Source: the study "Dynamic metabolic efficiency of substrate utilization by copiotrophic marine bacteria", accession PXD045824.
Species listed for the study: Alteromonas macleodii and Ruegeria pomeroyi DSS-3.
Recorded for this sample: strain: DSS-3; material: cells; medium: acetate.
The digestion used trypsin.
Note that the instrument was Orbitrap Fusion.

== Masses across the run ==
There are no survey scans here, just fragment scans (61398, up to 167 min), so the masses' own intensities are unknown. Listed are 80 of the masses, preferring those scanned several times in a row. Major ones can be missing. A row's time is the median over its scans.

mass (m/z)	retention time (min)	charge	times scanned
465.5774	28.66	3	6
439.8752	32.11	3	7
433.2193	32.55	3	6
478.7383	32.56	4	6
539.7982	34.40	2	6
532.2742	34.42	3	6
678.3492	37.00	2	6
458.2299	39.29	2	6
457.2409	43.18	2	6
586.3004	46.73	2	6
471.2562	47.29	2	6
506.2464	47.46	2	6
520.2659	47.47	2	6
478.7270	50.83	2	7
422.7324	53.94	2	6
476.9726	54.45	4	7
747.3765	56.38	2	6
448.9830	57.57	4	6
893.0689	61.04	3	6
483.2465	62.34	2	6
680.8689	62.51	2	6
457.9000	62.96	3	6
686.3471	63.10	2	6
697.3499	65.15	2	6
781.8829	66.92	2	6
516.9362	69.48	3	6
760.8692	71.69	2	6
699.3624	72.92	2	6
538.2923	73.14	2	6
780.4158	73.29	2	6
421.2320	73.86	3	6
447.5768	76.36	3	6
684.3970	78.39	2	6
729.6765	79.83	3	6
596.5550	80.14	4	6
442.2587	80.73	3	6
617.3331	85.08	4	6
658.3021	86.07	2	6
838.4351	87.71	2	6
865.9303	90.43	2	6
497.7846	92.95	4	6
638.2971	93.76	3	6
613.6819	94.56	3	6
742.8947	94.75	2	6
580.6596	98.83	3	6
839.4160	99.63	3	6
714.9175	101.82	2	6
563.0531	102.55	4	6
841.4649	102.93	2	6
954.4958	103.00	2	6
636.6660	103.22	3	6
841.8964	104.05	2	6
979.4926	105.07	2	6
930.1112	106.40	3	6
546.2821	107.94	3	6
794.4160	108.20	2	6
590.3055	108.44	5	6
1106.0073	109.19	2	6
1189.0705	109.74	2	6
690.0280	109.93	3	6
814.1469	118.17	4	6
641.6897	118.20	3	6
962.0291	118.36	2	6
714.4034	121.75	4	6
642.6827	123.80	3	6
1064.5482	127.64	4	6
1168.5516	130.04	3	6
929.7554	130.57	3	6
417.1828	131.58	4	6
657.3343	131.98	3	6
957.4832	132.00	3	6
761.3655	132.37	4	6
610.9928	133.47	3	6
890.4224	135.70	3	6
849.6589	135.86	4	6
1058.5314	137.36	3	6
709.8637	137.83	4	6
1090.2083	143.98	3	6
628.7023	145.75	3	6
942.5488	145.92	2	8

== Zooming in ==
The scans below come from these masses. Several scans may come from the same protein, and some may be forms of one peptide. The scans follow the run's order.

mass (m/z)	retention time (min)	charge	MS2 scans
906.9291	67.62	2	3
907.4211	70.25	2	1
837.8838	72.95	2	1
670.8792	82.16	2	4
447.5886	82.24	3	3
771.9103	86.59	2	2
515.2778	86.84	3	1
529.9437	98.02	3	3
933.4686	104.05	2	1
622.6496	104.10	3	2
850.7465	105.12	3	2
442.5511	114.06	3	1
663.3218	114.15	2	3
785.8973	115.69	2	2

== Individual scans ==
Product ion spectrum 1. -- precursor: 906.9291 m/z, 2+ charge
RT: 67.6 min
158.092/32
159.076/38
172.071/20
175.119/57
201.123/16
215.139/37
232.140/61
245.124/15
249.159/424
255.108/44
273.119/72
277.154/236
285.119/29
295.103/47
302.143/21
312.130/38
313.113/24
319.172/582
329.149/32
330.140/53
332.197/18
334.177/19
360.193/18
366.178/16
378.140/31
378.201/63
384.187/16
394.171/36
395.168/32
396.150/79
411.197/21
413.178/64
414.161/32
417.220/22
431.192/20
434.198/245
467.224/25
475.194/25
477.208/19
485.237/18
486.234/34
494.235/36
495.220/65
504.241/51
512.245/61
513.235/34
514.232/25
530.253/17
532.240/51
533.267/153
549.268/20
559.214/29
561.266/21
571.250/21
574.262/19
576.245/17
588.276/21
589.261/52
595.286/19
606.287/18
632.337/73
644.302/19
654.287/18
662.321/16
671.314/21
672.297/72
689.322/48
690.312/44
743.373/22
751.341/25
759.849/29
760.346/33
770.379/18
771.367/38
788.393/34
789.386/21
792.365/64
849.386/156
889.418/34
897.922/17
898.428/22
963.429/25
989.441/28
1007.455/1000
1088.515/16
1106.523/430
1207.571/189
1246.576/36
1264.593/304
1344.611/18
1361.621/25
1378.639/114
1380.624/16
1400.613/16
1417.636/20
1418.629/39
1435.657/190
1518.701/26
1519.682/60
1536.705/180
Assignments:
175.119  y1 +R
232.140  y2 +G
319.172  y3 +S
434.198  y4 +D
533.267  y5 +V
632.337  y6 +V
792.365  y7 +C(+57.02)
849.386  y8 +G
1007.455  y10 +TG
1106.523  y11 +V
1207.571  y12 +T
1264.593  y13 +G
1378.639  y14 +N
1435.657  y15 +G
1536.705  y16 +T
277.154  b2 +YL
378.201  b3 +T
549.268  b5 +GN
606.287  b6 +G
158.092  y1-NH3
302.143  y3-NH3
989.441  y10-H2O
1088.515  y11-H2O
595.286  y12-H2O^2+
1246.576  y13-H2O
1361.621  y14-NH3
1417.636  y15-H2O
1418.629  y15-NH3
1518.701  y16-H2O
1519.682  y16-NH3
759.849  y16-H2O^2+
760.346  y16-NH3^2+
360.193  b3-H2O
532.240  b5-NH3
588.276  b6-H2O
589.261  b6-NH3
689.322  b7-H2O
690.312  b7-NH3
788.393  b8-H2O
249.159  a2
897.922  precursor-H2O^2+
159.076  int(TG)
172.071  int(GN)
201.123  int(TV)
215.139  int(LT)
255.108  int(TGN-H2O)
273.119  int(TGN)
330.140  int(TGNG)
898.428  precursor-H2O^2+ isotope
Ranked matches:
  YLTGNGTVTGGC(+57.02)VVDSGR, very strong

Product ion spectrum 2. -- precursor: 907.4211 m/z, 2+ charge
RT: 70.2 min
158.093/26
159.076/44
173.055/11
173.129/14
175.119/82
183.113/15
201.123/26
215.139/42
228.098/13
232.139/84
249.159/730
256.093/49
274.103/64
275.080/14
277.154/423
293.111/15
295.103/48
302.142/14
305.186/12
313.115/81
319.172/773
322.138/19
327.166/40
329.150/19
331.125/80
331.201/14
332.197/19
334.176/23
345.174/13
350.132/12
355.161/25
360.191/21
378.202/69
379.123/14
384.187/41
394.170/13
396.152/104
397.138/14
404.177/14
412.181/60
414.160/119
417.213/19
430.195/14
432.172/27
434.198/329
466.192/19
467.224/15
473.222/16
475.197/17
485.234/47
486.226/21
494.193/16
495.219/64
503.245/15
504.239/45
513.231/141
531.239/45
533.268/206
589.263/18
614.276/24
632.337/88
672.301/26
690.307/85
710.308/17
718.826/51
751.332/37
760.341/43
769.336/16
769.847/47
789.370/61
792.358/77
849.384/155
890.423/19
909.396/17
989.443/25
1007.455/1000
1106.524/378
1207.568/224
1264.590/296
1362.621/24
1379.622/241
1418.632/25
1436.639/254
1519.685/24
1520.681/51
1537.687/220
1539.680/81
Compared with scan 1, this peptide measures about 0.98 Da heavier. Recurring here: that scan's y5, y6, y7, y8, y10, y11, y12 and y13. Shifted by that mass: that scan's y14 to 1379.622, y15 to 1436.639, y16 to 1537.687.
Assignments:
175.119  y1 +R
232.139  y2 +G
319.172  y3 +S
434.198  y4 +D
533.268  y5 +V
632.337  y6 +V
792.358  y7 +C(+57.02)
849.384  y8 +G
1007.455  y10 +TG
1106.524  y11 +V
1207.568  y12 +T
1264.590  y13 +G
1379.622  y14 +N(+0.98)
690.307  y14^2+
1436.639  y15 +G
718.826  y15^2+
1537.687  y16 +T
277.154  b2 +YL
378.202  b3 +T
158.093  y1-NH3
302.142  y3-NH3
989.443  y10-H2O
495.219  y10-H2O^2+
1418.632  y15-H2O
710.308  y15-NH3^2+
1519.685  y16-H2O
760.341  y16-H2O^2+
360.191  b3-H2O
417.213  b4-H2O
589.263  b6-H2O
789.370  b8-H2O
890.423  b9-H2O
1362.621  b14-H2O
249.159  a2
159.076  int(TG)
173.055  int(GN(+0.98))
173.129  int(TV-CO)
183.113  int(TV-H2O)
201.123  int(TV)
215.139  int(LT)
256.093  int(TGN(+0.98)-H2O)
274.103  int(TGN(+0.98))
275.080  int(GGC(+57.02))
331.125  int(TGN(+0.98)G)
Ranked matches:
  YLTGN(+0.98)GTVTGGC(+57.02)VVDSGR, very strong

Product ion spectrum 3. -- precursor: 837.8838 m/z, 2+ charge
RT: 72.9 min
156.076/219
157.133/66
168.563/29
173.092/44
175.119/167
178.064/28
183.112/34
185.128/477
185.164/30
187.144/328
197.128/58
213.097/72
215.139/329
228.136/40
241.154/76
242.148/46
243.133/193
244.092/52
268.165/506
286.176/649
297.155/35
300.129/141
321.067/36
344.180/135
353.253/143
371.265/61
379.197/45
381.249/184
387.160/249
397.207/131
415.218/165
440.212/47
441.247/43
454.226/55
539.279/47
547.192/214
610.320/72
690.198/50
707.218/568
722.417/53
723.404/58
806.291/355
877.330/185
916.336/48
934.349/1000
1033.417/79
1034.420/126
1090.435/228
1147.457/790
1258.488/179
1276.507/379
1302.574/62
Assignments:
156.076  y1 +H
213.097  y2 +G
300.129  y3 +S
387.160  y4 +S
547.192  y5 +C(+57.02)
707.218  y6 +C(+57.02)
806.291  y7 +V
877.330  y8 +A
934.349  y9 +G
1033.417  y10 +V
1090.435  y11 +G
1147.457  y12 +G
1276.507  y13 +E
185.128  b2 +IA
286.176  b3 +T
916.336  y9-H2O
1258.488  y13-H2O
268.165  b3-H2O
381.249  b4-H2O
723.404  b8-H2O
157.133  a2
173.092  int(AT)
187.144  int(TL-CO)
197.128  int(TL-H2O)
215.139  int(TL)
228.136  int(VGA)
243.133  int(LE)
244.092  int(EGG)
321.067  int(C(+57.02)C(+57.02))
344.180  int(TLE)
415.218  int(ATLE)
Ranked matches:
  IATLEGGVGAVC(+57.02)C(+57.02)SSGH, very strong

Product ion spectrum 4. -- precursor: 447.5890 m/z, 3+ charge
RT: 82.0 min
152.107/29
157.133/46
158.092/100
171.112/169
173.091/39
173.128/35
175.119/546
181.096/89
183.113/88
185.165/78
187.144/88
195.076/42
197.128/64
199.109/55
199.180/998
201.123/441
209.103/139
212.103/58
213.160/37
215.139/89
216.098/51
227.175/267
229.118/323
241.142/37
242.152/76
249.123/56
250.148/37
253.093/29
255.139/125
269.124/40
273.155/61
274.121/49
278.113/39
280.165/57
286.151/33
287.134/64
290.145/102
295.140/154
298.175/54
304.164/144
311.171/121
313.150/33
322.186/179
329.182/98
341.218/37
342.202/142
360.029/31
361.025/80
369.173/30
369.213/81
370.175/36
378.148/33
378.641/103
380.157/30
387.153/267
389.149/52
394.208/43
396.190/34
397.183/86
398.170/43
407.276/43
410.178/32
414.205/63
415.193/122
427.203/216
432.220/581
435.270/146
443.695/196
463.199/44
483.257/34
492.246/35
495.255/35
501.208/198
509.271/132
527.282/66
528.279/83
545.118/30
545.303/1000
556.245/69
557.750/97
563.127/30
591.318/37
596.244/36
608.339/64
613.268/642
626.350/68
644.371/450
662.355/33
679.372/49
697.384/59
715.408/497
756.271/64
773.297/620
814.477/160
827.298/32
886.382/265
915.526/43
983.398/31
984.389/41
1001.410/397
Assignments:
175.119  y1 +R
304.164  y2 +E
432.220  y3 +Q
545.303  y4 +L
273.155  y4^2+
644.371  y5 +V
715.408  y6 +A
814.477  y7 +V
915.526  y8 +T
215.139  b2 +LT
329.182  b3 +N
527.282  b5 +PT
626.350  b6 +V
697.384  b7 +A
158.092  y1-NH3
286.151  y2-H2O
287.134  y2-NH3
414.205  y3-H2O
415.193  y3-NH3
528.279  y4-NH3
197.128  b2-H2O
311.171  b3-H2O
509.271  b5-H2O
608.339  b6-H2O
679.372  b7-H2O
187.144  a2
280.165  int(PTV-H2O)
295.140  int(TNP-H2O)
298.175  int(PTV)
313.150  int(TNP)
341.218  int(VLQ)
369.213  int(PTVA)
Ranked matches:
  LTNPTVAVLQER, very strong
Probable co-eluting peptide: LLIDLC(+57.02)GEHDR [z=3] - b2 227.175, y2 290.145, y3 427.203, y4 556.245, y5 613.268, y6 773.297, y7 886.382, y8 1001.410

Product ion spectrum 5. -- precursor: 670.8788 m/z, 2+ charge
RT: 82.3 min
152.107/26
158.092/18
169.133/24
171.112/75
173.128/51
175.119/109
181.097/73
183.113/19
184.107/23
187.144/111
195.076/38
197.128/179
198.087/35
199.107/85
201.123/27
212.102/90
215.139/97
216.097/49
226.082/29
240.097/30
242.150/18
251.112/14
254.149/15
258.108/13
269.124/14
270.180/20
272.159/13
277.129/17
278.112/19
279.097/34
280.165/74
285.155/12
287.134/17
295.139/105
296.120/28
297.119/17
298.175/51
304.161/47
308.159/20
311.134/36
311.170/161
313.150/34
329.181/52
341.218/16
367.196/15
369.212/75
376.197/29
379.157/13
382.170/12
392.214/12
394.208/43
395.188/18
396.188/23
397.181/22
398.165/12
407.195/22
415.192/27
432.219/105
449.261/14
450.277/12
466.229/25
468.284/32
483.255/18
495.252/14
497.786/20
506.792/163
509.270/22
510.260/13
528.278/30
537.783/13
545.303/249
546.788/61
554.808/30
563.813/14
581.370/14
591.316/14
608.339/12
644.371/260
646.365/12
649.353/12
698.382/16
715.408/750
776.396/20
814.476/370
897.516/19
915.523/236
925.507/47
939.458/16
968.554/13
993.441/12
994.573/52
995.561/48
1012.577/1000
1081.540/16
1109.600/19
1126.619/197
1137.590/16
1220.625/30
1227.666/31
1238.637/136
Same neutral mass as scan 4, at another charge and at about the same time. Shared peaks include scan 4's y1, y2, y3, y4, y5, y6, y7 and y8.
Assignments:
175.119  y1 +R
304.161  y2 +E
432.219  y3 +Q
545.303  y4 +L
644.371  y5 +V
715.408  y6 +A
814.476  y7 +V
915.523  y8 +T
1012.577  y9 +P
506.792  y9^2+
1126.619  y10 +N
563.813  y10^2+
1227.666  y11 +T
215.139  b2 +LT
329.181  b3 +N
158.092  y1-NH3
287.134  y2-NH3
415.192  y3-NH3
528.278  y4-NH3
698.382  y6-NH3
897.516  y8-H2O
449.261  y8-H2O^2+
994.573  y9-H2O
497.786  y9-H2O^2+
1109.600  y10-NH3
554.808  y10-H2O^2+
197.128  b2-H2O
311.170  b3-H2O
509.270  b5-H2O
510.260  b5-NH3
608.339  b6-H2O
187.144  a2
171.112  int(VA)
173.128  int(TV-CO)
181.097  int(PT-H2O)
183.113  int(TV-H2O)
184.107  int(NP-CO)
198.087  int(TN-H2O)
199.107  int(PT)
201.123  int(TV)
212.102  int(NP)
216.097  int(TN)
240.097  int(QE-H2O)
242.150  int(LQ)
254.149  int(TVA-H2O)
258.108  int(QE)
270.180  int(VAV)
272.159  int(TVA)
280.165  int(PTV-H2O)
295.139  int(TNP-H2O)
298.175  int(PTV)
313.150  int(TNP)
341.218  int(VLQ)
369.212  int(PTVA)
468.284  int(PTVAV)
Ranked matches:
  LTNPTVAVLQER, very strong

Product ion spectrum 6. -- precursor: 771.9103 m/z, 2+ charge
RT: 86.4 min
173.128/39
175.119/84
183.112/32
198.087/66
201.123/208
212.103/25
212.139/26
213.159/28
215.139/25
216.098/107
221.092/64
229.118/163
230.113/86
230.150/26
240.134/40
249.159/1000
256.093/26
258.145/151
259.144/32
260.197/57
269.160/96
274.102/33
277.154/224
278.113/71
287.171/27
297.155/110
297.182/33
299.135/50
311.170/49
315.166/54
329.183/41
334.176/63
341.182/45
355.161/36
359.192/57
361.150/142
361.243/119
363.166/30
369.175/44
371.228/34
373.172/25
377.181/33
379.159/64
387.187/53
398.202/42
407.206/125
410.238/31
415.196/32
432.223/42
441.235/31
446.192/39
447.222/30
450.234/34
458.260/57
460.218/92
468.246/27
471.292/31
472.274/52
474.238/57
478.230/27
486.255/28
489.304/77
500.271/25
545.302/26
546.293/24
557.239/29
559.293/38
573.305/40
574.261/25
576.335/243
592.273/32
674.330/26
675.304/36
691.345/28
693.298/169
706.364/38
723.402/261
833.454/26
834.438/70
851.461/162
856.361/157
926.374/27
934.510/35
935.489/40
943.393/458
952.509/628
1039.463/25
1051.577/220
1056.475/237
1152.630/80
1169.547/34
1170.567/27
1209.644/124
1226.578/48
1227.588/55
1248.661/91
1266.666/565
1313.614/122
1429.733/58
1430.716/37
Assignments:
260.197  y2 +IK
361.243  y3 +T
489.304  y4 +Q
576.335  y5 +S
723.402  y6 +F
851.461  y7 +Q
952.509  y8 +T
1051.577  y9 +V
1152.630  y10 +T
1209.644  y11 +G
1266.666  y12 +G
1429.733  y13 +Y
277.154  b2 +LY
334.176  b3 +G
471.292  y4-H2O
472.274  y4-NH3
833.454  y7-H2O
834.438  y7-NH3
935.489  y8-NH3
468.246  y8-NH3^2+
1248.661  y12-H2O
259.144  b2-H2O
474.238  b5-H2O
573.305  b6-H2O
249.159  a2
173.128  int(TV-CO)
183.112  int(TV-H2O)
198.087  int(SQ-H2O)
201.123  int(TV)
212.103  int(TQ-H2O)
215.139  int(TI)
216.098  int(SQ)
221.092  int(YG)
230.113  int(TQ)
240.134  int(GTV-H2O)
258.145  int(GTV)
278.113  int(YGG)
311.170  int(VTQ-H2O)
315.166  int(GGTV)
329.183  int(VTQ)
359.192  int(GTVT)
363.166  int(QFS)
377.181  int(TQF)
379.159  int(YGGT)
Ranked matches:
  LYGGTVTQFSQTIK, very strong
Probable co-eluting peptide: VESGLLSYGNDMTR [z=2] - y1 175.119, b2 229.118, b4 373.172, y3 407.206, b5 486.255, y6 693.298, y7 856.361, y8 943.393, y9 1056.475, y11 1226.578, y12 1313.614

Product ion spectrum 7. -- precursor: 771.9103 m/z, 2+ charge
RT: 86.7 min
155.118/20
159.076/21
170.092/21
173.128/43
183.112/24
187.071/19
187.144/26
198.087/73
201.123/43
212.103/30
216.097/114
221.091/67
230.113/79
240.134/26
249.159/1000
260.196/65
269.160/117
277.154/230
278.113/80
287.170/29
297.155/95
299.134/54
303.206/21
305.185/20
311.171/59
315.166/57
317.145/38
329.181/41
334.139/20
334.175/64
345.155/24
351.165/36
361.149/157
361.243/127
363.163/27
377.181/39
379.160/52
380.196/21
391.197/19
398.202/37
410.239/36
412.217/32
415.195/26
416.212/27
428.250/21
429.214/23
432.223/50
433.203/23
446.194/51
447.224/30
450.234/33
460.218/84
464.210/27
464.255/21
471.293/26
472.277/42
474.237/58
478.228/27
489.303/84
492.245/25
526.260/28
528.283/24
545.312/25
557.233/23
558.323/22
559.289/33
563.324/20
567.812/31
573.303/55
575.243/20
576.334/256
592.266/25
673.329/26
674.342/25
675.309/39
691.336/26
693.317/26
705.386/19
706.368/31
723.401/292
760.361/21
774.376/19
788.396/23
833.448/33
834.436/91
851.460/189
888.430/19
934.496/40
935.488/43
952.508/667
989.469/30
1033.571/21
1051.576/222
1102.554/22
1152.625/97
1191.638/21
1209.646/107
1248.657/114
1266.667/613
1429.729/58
The same precursor as scan 6 and at about the same time. The peaks in common include scan 6's y6, y7, y8, y9, y10, y11, y12 and y13.
Assignments:
260.196  y2 +IK
361.243  y3 +T
489.303  y4 +Q
576.334  y5 +S
723.401  y6 +F
851.460  y7 +Q
952.508  y8 +T
1051.576  y9 +V
1152.625  y10 +T
1209.646  y11 +G
1266.667  y12 +G
1429.729  y13 +Y
277.154  b2 +LY
334.175  b3 +G
391.197  b4 +G
492.245  b5 +T
471.293  y4-H2O
472.277  y4-NH3
558.323  y5-H2O
705.386  y6-H2O
833.448  y7-H2O
834.436  y7-NH3
934.496  y8-H2O
935.488  y8-NH3
1033.571  y9-H2O
567.812  y10-H2O^2+
1191.638  y11-H2O
1248.657  y12-H2O
474.237  b5-H2O
573.303  b6-H2O
249.159  a2
159.076  int(GT)
173.128  int(TV-CO)
183.112  int(TV-H2O)
198.087  int(SQ-H2O)
201.123  int(TV)
212.103  int(TQ-H2O)
216.097  int(SQ)
221.091  int(YG)
230.113  int(TQ)
278.113  int(YGG)
299.134  int(SQT-H2O)
311.171  int(VTQ-H2O)
315.166  int(GGTV)
317.145  int(SQT)
329.181  int(VTQ)
345.155  int(QFS-H2O)
363.163  int(QFS)
377.181  int(TQF)
379.160  int(YGGT)
464.210  int(TQFS)
Ranked matches:
  LYGGTVTQFSQTIK, very strong

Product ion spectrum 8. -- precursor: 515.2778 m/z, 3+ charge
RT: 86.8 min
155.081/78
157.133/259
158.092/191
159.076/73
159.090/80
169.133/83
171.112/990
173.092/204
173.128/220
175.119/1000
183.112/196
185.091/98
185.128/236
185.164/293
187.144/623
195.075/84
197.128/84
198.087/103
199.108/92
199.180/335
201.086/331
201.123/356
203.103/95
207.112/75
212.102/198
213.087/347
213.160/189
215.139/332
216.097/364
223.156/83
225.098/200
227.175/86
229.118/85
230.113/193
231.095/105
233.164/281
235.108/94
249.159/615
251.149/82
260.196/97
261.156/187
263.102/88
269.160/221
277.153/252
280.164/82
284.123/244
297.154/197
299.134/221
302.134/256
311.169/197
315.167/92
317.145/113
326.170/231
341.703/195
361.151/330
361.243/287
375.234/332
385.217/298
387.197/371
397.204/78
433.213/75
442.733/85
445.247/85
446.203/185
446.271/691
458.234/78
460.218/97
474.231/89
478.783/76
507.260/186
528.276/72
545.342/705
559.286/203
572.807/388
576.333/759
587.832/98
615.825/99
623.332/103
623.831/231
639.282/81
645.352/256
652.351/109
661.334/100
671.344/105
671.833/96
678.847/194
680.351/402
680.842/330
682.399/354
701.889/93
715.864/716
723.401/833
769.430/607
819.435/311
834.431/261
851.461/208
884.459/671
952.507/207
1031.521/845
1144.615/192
Assignments:
260.196  y2 +IK
361.243  y3 +T
576.333  y5 +SQ
723.401  y6 +F
851.461  y7 +Q
952.507  y8 +T
277.153  b2 +LY
834.431  y7-NH3
474.231  b5-H2O
249.159  a2
Ranked matches:
  LYGGTVTQFSQTIK at M+1, strong

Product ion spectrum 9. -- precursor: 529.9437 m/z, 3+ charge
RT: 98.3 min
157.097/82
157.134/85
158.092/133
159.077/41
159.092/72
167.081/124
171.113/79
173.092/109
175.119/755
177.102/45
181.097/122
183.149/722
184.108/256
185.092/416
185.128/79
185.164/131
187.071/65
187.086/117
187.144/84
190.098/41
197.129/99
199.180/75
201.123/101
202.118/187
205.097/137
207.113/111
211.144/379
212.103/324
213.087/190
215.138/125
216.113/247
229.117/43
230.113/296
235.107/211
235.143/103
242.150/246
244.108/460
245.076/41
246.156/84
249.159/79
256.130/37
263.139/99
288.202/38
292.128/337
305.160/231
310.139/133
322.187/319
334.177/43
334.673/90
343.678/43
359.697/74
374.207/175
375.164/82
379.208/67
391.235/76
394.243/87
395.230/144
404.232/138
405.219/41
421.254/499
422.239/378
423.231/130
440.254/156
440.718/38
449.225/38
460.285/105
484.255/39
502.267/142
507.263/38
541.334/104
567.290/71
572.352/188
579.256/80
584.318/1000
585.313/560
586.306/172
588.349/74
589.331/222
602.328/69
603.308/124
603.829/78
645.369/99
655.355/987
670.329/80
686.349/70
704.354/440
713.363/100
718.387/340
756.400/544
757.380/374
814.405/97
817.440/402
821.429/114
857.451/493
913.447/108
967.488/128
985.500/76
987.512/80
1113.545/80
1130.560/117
Assignments:
175.119  y1 +R
322.187  y2 +F
421.254  y3 +V
584.318  y4 +Y
655.355  y5 +A
756.400  y6 +T
857.451  y7 +T
985.500  y8 +Q
230.113  b2 +QT
440.254  b4 +PI
603.308  b5 +Y
158.092  y1-NH3
305.160  y2-NH3
404.232  y3-NH3
567.290  y4-NH3
484.255  y8-H2O^2+
1130.560  y9-H2O
212.103  b2-H2O
213.087  b2-NH3
310.139  b3-NH3
422.239  b4-H2O
713.363  b6-H2O
814.405  b7-H2O
202.118  a2
173.092  int(TA)
183.149  int(PI-CO)
207.113  int(AY-CO)
211.144  int(PI)
235.107  int(AY)
235.143  int(YV-CO)
263.139  int(YV)
292.128  int(YQ)
334.177  int(AYV)
374.207  int(PIY)
502.267  int(PIYQ)
Ranked matches:
  QTPIYQTTAYVFR, very strong

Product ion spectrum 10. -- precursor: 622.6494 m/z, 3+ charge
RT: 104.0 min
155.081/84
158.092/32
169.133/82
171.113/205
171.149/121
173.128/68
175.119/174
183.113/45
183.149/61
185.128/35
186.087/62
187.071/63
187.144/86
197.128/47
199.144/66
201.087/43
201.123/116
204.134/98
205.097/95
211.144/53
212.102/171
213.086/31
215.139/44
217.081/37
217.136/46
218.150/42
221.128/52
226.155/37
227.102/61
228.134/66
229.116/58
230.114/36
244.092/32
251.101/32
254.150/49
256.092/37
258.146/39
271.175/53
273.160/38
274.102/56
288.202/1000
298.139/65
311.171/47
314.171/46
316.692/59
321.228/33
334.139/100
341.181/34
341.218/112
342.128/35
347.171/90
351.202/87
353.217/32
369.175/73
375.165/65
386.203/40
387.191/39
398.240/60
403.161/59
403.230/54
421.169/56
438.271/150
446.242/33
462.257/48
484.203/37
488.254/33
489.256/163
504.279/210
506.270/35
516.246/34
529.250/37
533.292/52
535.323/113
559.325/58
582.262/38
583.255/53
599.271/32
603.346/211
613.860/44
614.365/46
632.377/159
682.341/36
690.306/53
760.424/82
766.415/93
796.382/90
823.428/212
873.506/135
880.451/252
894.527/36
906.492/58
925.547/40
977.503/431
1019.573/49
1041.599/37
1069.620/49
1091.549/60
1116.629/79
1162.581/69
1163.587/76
Assignments:
175.119  y1 +R
288.202  y2 +I
403.230  y3 +D
504.279  y4 +T
603.346  y5 +V
766.415  y6 +Y
823.428  y7 +G
880.451  y8 +G
977.503  y9 +P
489.256  y9^2+
1091.549  y10 +N
1162.581  y11 +A
171.113  b2 +AV
158.092  y1-NH3
271.175  y2-NH3
386.203  y3-NH3
212.102  int(PGG)
256.092  int(GES-H2O)
274.102  int(GES)
334.139  int(FGE)
375.165  int(PGGY)
421.169  int(FGES)
1163.587  y11 isotope
Ranked matches:
  AVFGESIANPGGYVTDIR, very strong
Probable co-eluting peptide: VVDPEAANPVLNLASVEK [z=3] - b2 199.144, b3 314.171, y4 462.257, y5 533.292, b7 682.341, y7 760.424, b8 796.382, y8 873.506, y10 1069.620

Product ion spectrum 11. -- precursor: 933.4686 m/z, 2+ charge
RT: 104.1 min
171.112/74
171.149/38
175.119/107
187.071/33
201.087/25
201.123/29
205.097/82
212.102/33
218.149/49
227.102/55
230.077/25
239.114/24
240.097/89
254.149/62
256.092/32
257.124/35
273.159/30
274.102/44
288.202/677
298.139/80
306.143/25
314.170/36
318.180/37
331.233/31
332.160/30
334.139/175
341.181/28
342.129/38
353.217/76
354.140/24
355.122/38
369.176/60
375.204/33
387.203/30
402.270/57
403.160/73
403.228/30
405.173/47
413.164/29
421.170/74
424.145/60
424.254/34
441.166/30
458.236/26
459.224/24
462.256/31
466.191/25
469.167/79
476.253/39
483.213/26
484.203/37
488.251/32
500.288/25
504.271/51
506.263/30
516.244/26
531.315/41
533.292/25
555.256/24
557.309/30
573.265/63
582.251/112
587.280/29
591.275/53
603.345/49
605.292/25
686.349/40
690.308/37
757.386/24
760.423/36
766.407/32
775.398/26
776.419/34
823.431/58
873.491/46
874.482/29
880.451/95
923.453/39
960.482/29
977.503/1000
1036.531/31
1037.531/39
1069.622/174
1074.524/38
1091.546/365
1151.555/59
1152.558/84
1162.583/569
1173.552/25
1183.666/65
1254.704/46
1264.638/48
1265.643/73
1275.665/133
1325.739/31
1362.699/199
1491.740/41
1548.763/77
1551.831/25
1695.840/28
The same neutral mass as scan 10, at another charge and at about the same time. The peaks in common include scan 10's y4, y5, y6, y7, y8, y9, y10 and y11.
Assignments:
175.119  y1 +R
288.202  y2 +I
403.228  y3 +D
504.271  y4 +T
603.345  y5 +V
766.407  y6 +Y
823.431  y7 +G
880.451  y8 +G
977.503  y9 +P
1091.546  y10 +N
1162.583  y11 +A
1275.665  y12 +I
1362.699  y13 +S
1491.740  y14 +E
1548.763  y15 +G
1695.840  y16 +F
171.112  b2 +AV
318.180  b3 +F
375.204  b4 +G
591.275  b6 +ES
775.398  b8 +IA
960.482  y9-NH3
1074.524  y10-NH3
573.265  b6-H2O
686.349  b7-H2O
757.386  b8-H2O
187.071  int(GE)
201.123  int(SI)
205.097  int(FG)
212.102  int(NP)
256.092  int(GES-H2O)
274.102  int(GES)
334.139  int(FGE)
421.170  int(FGES)
Ranked matches:
  AVFGESIANPGGYVTDIR, very strong
Probable co-eluting peptide: VVDPEAANPVLNLASVEK [z=2] - b3 314.170, y4 462.256, y5 533.292, y7 760.423, y10 1069.622, y11 1183.666, y12 1254.704, y13 1325.739, y15 1551.831

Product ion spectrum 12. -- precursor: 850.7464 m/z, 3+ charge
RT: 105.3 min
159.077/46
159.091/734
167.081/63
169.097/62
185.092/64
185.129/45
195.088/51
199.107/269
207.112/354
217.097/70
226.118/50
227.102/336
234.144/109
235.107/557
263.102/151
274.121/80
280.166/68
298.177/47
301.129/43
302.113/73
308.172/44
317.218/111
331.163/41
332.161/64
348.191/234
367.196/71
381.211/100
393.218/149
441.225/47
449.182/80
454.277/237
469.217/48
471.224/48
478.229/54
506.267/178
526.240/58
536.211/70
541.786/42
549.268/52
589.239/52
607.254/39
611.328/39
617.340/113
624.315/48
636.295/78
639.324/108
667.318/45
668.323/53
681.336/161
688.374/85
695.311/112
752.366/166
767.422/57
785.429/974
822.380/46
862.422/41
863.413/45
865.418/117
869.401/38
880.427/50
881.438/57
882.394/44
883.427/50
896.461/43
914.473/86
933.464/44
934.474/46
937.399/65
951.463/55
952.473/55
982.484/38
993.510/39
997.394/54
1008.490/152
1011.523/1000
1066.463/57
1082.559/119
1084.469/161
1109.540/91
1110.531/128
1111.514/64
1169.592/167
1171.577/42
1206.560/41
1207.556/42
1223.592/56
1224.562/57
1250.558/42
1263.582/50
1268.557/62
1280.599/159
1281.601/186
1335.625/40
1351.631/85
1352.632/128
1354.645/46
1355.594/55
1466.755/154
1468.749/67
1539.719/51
Assignments:
317.218  y3 +GLK
454.277  y4 +H
617.340  y5 +Y
688.374  y6 +A
785.429  y7 +P
393.218  y7^2+
914.473  y8 +E
1011.523  y9 +P
506.267  y9^2+
1082.559  y10 +A
541.786  y10^2+
1169.592  y11 +S
1466.755  y14 +PSL
263.102  b2 +FD
449.182  b3 +W
536.211  b4 +S
607.254  b5 +A
937.399  b8 +SDK
1084.469  b9 +F
1268.557  b11 +PS
1539.719  b14 +LSA
896.461  y8-H2O
993.510  y9-H2O
589.239  b5-H2O
1066.463  b9-H2O
1250.558  b11-H2O
235.107  a2
159.077  int(SA)
167.081  int(PS-H2O)
169.097  int(AP)
185.092  int(PS)
195.088  int(HG)
199.107  int(PE-CO)
227.102  int(PE)
274.121  int(WS)
280.166  int(PSL-H2O)
298.177  int(PSL)
301.129  int(YH)
302.113  int(DW)
308.172  int(HGL)
331.163  int(SDK)
332.161  int(FPS)
469.217  int(PAYH)
478.229  int(SDKF)
526.240  int(PAYHG)
639.324  int(PAYHGL)
695.311  int(PEPAYH)
159.091  imm. W
Ranked matches:
  FDWSASDKFPSLSAPEPAYHGLK, very strong
Probable co-eluting peptide: SFLAGNTGAQAGGWFSK [z=2] - y2 234.144, b3 348.191, y3 381.211, y5 624.315, y6 681.336, y7 752.366, y8 880.427, y9 951.463, y10 1008.490, y11 1109.540, y13 1280.599, y14 1351.631

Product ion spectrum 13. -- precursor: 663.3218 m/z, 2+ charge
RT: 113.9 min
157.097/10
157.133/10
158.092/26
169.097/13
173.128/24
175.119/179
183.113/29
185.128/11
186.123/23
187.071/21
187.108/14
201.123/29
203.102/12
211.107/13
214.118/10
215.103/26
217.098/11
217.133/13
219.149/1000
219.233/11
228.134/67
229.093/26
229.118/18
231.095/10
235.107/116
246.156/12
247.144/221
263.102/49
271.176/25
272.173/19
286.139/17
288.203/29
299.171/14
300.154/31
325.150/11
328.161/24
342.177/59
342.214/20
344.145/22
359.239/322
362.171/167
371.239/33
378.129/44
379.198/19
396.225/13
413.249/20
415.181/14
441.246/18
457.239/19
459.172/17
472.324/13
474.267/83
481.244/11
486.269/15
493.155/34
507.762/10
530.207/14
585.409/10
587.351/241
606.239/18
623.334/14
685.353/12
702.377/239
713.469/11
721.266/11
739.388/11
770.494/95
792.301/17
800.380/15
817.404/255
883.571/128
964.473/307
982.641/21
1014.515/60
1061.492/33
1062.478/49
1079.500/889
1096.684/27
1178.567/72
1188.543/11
Assignments:
175.119  y1 +R
288.203  y2 +L
359.239  y3 +A
474.267  y4 +D
587.351  y5 +L
702.377  y6 +D
817.404  y7 +D
964.473  y8 +F
1079.500  y9 +D
1178.567  y10 +V
247.144  b2 +FV
362.171  b3 +D
158.092  y1-NH3
271.176  y2-NH3
342.214  y3-NH3
457.239  y4-NH3
685.353  y6-NH3
800.380  y7-NH3
1061.492  y9-H2O
1062.478  y9-NH3
219.149  a2
157.133  int(AL-CO)
185.128  int(AL)
187.071  int(DA)
187.108  int(VD-CO)
201.123  int(DL-CO)
215.103  int(VD)
229.118  int(DL)
235.107  int(DF-CO)
263.102  int(DF)
300.154  int(LDA)
344.145  int(DDL)
378.129  int(DFD)
415.181  int(DLDA)
459.172  int(DDLD)
493.155  int(DFDD)
Ranked matches:
  FVDFDDLDALR, very strong

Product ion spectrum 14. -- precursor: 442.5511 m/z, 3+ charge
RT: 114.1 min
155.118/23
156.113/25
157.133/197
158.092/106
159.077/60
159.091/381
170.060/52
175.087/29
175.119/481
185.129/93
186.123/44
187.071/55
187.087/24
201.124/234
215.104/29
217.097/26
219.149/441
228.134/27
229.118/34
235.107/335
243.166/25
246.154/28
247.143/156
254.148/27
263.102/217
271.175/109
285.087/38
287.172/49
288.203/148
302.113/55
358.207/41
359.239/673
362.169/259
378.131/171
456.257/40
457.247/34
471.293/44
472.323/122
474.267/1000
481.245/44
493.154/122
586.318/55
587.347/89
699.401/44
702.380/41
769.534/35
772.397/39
Same neutral mass as scan 13, at another charge and at about the same time. Shared peaks include scan 13's b2, b3, y1, y2, y3, y4, y5 and y6.
Assignments:
175.119  y1 +R
288.203  y2 +L
359.239  y3 +A
474.267  y4 +D
587.347  y5 +L
702.380  y6 +D
247.143  b2 +FV
362.169  b3 +D
158.092  y1-NH3
271.175  y2-NH3
456.257  y4-H2O
219.149  a2
157.133  int(AL-CO)
159.077  int(DA-CO)
185.129  int(AL)
187.071  int(DA)
201.124  int(DL-CO)
215.104  int(VD)
229.118  int(DL)
235.107  int(DF-CO)
263.102  int(DF)
378.131  int(DFD)
493.154  int(DFDD)
Ranked matches:
  FVDFDDLDALR, very strong

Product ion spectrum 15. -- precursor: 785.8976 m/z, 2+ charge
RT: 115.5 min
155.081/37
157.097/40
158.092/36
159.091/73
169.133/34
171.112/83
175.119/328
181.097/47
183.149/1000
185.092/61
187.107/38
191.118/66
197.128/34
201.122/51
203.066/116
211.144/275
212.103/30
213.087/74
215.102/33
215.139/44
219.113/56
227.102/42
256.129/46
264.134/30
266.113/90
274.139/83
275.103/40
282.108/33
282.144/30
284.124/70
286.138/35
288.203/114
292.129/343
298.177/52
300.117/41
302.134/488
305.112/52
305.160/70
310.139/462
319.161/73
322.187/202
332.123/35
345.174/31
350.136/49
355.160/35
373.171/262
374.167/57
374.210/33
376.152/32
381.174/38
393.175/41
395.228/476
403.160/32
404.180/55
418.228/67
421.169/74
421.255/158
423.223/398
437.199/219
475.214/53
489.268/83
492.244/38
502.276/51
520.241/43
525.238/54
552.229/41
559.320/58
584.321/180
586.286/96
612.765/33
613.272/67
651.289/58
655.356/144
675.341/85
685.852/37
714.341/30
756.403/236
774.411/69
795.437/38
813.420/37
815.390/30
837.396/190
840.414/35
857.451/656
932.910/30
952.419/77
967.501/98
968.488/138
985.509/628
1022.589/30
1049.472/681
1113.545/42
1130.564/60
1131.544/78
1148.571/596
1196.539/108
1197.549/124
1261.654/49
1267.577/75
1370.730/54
Compared with scan 9, the neutral mass is about 17.03 Da lighter. The peaks in common include scan 9's y1, y2, y3, y4, y5, y6, y7 and y8. Shifted by that mass: that scan's b2 to 213.087, b4 to 423.223, b5 to 586.286.
Assignments:
175.119  y1 +R
322.187  y2 +F
421.255  y3 +V
584.321  y4 +Y
655.356  y5 +A
756.403  y6 +T
857.451  y7 +T
985.509  y8 +Q
1148.571  y9 +Y
1261.654  y10 +I
213.087  b2 +(-17.03)-QT
310.139  b3 +P
423.223  b4 +I
586.286  b5 +Y
714.341  b6 +Q
815.390  b7 +T
158.092  y1-NH3
305.160  y2-NH3
967.501  y8-H2O
968.488  y8-NH3
1130.564  y9-H2O
1131.544  y9-NH3
292.129  b3-H2O
185.092  a2
282.144  a3
395.228  a4
183.149  int(PI-CO)
211.144  int(PI)
256.129  int(TTA-H2O)
274.139  int(TTA)
393.175  int(YQT)
437.199  int(TTAY)
Ranked matches:
  (-17.03)-QTPIYQTTAYVFR, very strong
Probable co-eluting peptide: GVPISPFDGHGQPYHIAGSDASGIVWAVGDK [z=4] - b2 157.097, y3 319.161, y4 418.228, y5 489.268, y6 675.341, y7 774.411

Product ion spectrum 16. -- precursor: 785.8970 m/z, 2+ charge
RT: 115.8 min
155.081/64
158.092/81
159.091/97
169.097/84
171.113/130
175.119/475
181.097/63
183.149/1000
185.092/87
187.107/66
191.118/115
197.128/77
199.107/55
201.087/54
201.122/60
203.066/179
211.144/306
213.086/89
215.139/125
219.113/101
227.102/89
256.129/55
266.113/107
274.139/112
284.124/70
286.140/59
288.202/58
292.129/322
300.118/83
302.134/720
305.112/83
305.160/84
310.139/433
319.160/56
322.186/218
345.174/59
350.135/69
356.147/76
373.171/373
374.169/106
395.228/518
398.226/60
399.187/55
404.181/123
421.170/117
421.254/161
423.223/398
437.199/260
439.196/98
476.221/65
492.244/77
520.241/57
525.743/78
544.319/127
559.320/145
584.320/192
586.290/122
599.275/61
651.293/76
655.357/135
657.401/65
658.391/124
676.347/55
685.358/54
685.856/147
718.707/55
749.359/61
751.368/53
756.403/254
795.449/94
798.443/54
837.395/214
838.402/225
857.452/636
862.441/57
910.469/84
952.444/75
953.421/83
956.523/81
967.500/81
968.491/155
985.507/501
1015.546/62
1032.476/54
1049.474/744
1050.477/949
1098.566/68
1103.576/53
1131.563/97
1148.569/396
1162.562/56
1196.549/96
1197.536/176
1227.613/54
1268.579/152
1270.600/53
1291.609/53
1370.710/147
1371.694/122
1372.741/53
The same precursor as scan 15 and at about the same time. The peaks in common include that scan's y2, y3, y4, y5, y6, y7, y8 and y9.
Assignments:
175.119  y1 +R
322.186  y2 +F
421.254  y3 +V
584.320  y4 +Y
655.357  y5 +A
756.403  y6 +T
857.452  y7 +T
985.507  y8 +Q
1148.569  y9 +Y
213.086  b2 +(-17.03)-QT
310.139  b3 +P
423.223  b4 +I
586.290  b5 +Y
158.092  y1-NH3
305.160  y2-NH3
967.500  y8-H2O
968.491  y8-NH3
292.129  b3-H2O
185.092  a2
395.228  a4
256.129  int(TTA-H2O)
274.139  int(TTA)
437.199  int(TTAY)
Ranked matches:
  (-17.03)-QTPIYQTTAYVFR, very strong

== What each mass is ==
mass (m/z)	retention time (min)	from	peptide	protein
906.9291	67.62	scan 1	YLTGNGTVTGGC(+57.02)VVDSGR	O-acetylhomoserine aminocarboxypropyltransferase (Q5LTI3)
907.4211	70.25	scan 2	YLTGN(+0.98)GTVTGGC(+57.02)VVDSGR	O-acetylhomoserine aminocarboxypropyltransferase (Q5LTI3)
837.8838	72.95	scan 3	IATLEGGVGAVC(+57.02)C(+57.02)SSGH	O-acetylhomoserine aminocarboxypropyltransferase (Q5LTI3)
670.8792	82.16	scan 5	LTNPTVAVLQER	O-acetylhomoserine aminocarboxypropyltransferase (Q5LTI3)
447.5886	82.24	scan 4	LTNPTVAVLQER	O-acetylhomoserine aminocarboxypropyltransferase (Q5LTI3)
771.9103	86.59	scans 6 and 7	LYGGTVTQFSQTIK	O-acetylhomoserine aminocarboxypropyltransferase (Q5LTI3)
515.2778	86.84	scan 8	LYGGTVTQFSQTIK at M+1	O-acetylhomoserine aminocarboxypropyltransferase (Q5LTI3)
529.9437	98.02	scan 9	QTPIYQTTAYVFR	O-acetylhomoserine aminocarboxypropyltransferase (Q5LTI3)
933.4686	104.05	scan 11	AVFGESIANPGGYVTDIR	O-acetylhomoserine aminocarboxypropyltransferase (Q5LTI3)
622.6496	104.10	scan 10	AVFGESIANPGGYVTDIR	O-acetylhomoserine aminocarboxypropyltransferase (Q5LTI3)
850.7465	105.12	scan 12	FDWSASDKFPSLSAPEPAYHGLK	O-acetylhomoserine aminocarboxypropyltransferase (Q5LTI3)
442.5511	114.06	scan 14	FVDFDDLDALR	O-acetylhomoserine aminocarboxypropyltransferase (Q5LTI3)
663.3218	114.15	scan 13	FVDFDDLDALR	O-acetylhomoserine aminocarboxypropyltransferase (Q5LTI3)
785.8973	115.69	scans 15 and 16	(-17.03)-QTPIYQTTAYVFR	O-acetylhomoserine aminocarboxypropyltransferase (Q5LTI3)

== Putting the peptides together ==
- Scans 1, 2, 3, 4, 5, 6, 7, 8, 9, 10, 11, 12, 13, 14, 15 and 16: 8 peptides of O-acetylhomoserine aminocarboxypropyltransferase (SPO1431, Q5LTI3). These scans cover residues 28-40, 61-89, 112-125, 133-143, 152-169 and 211-251 of its 430 residues.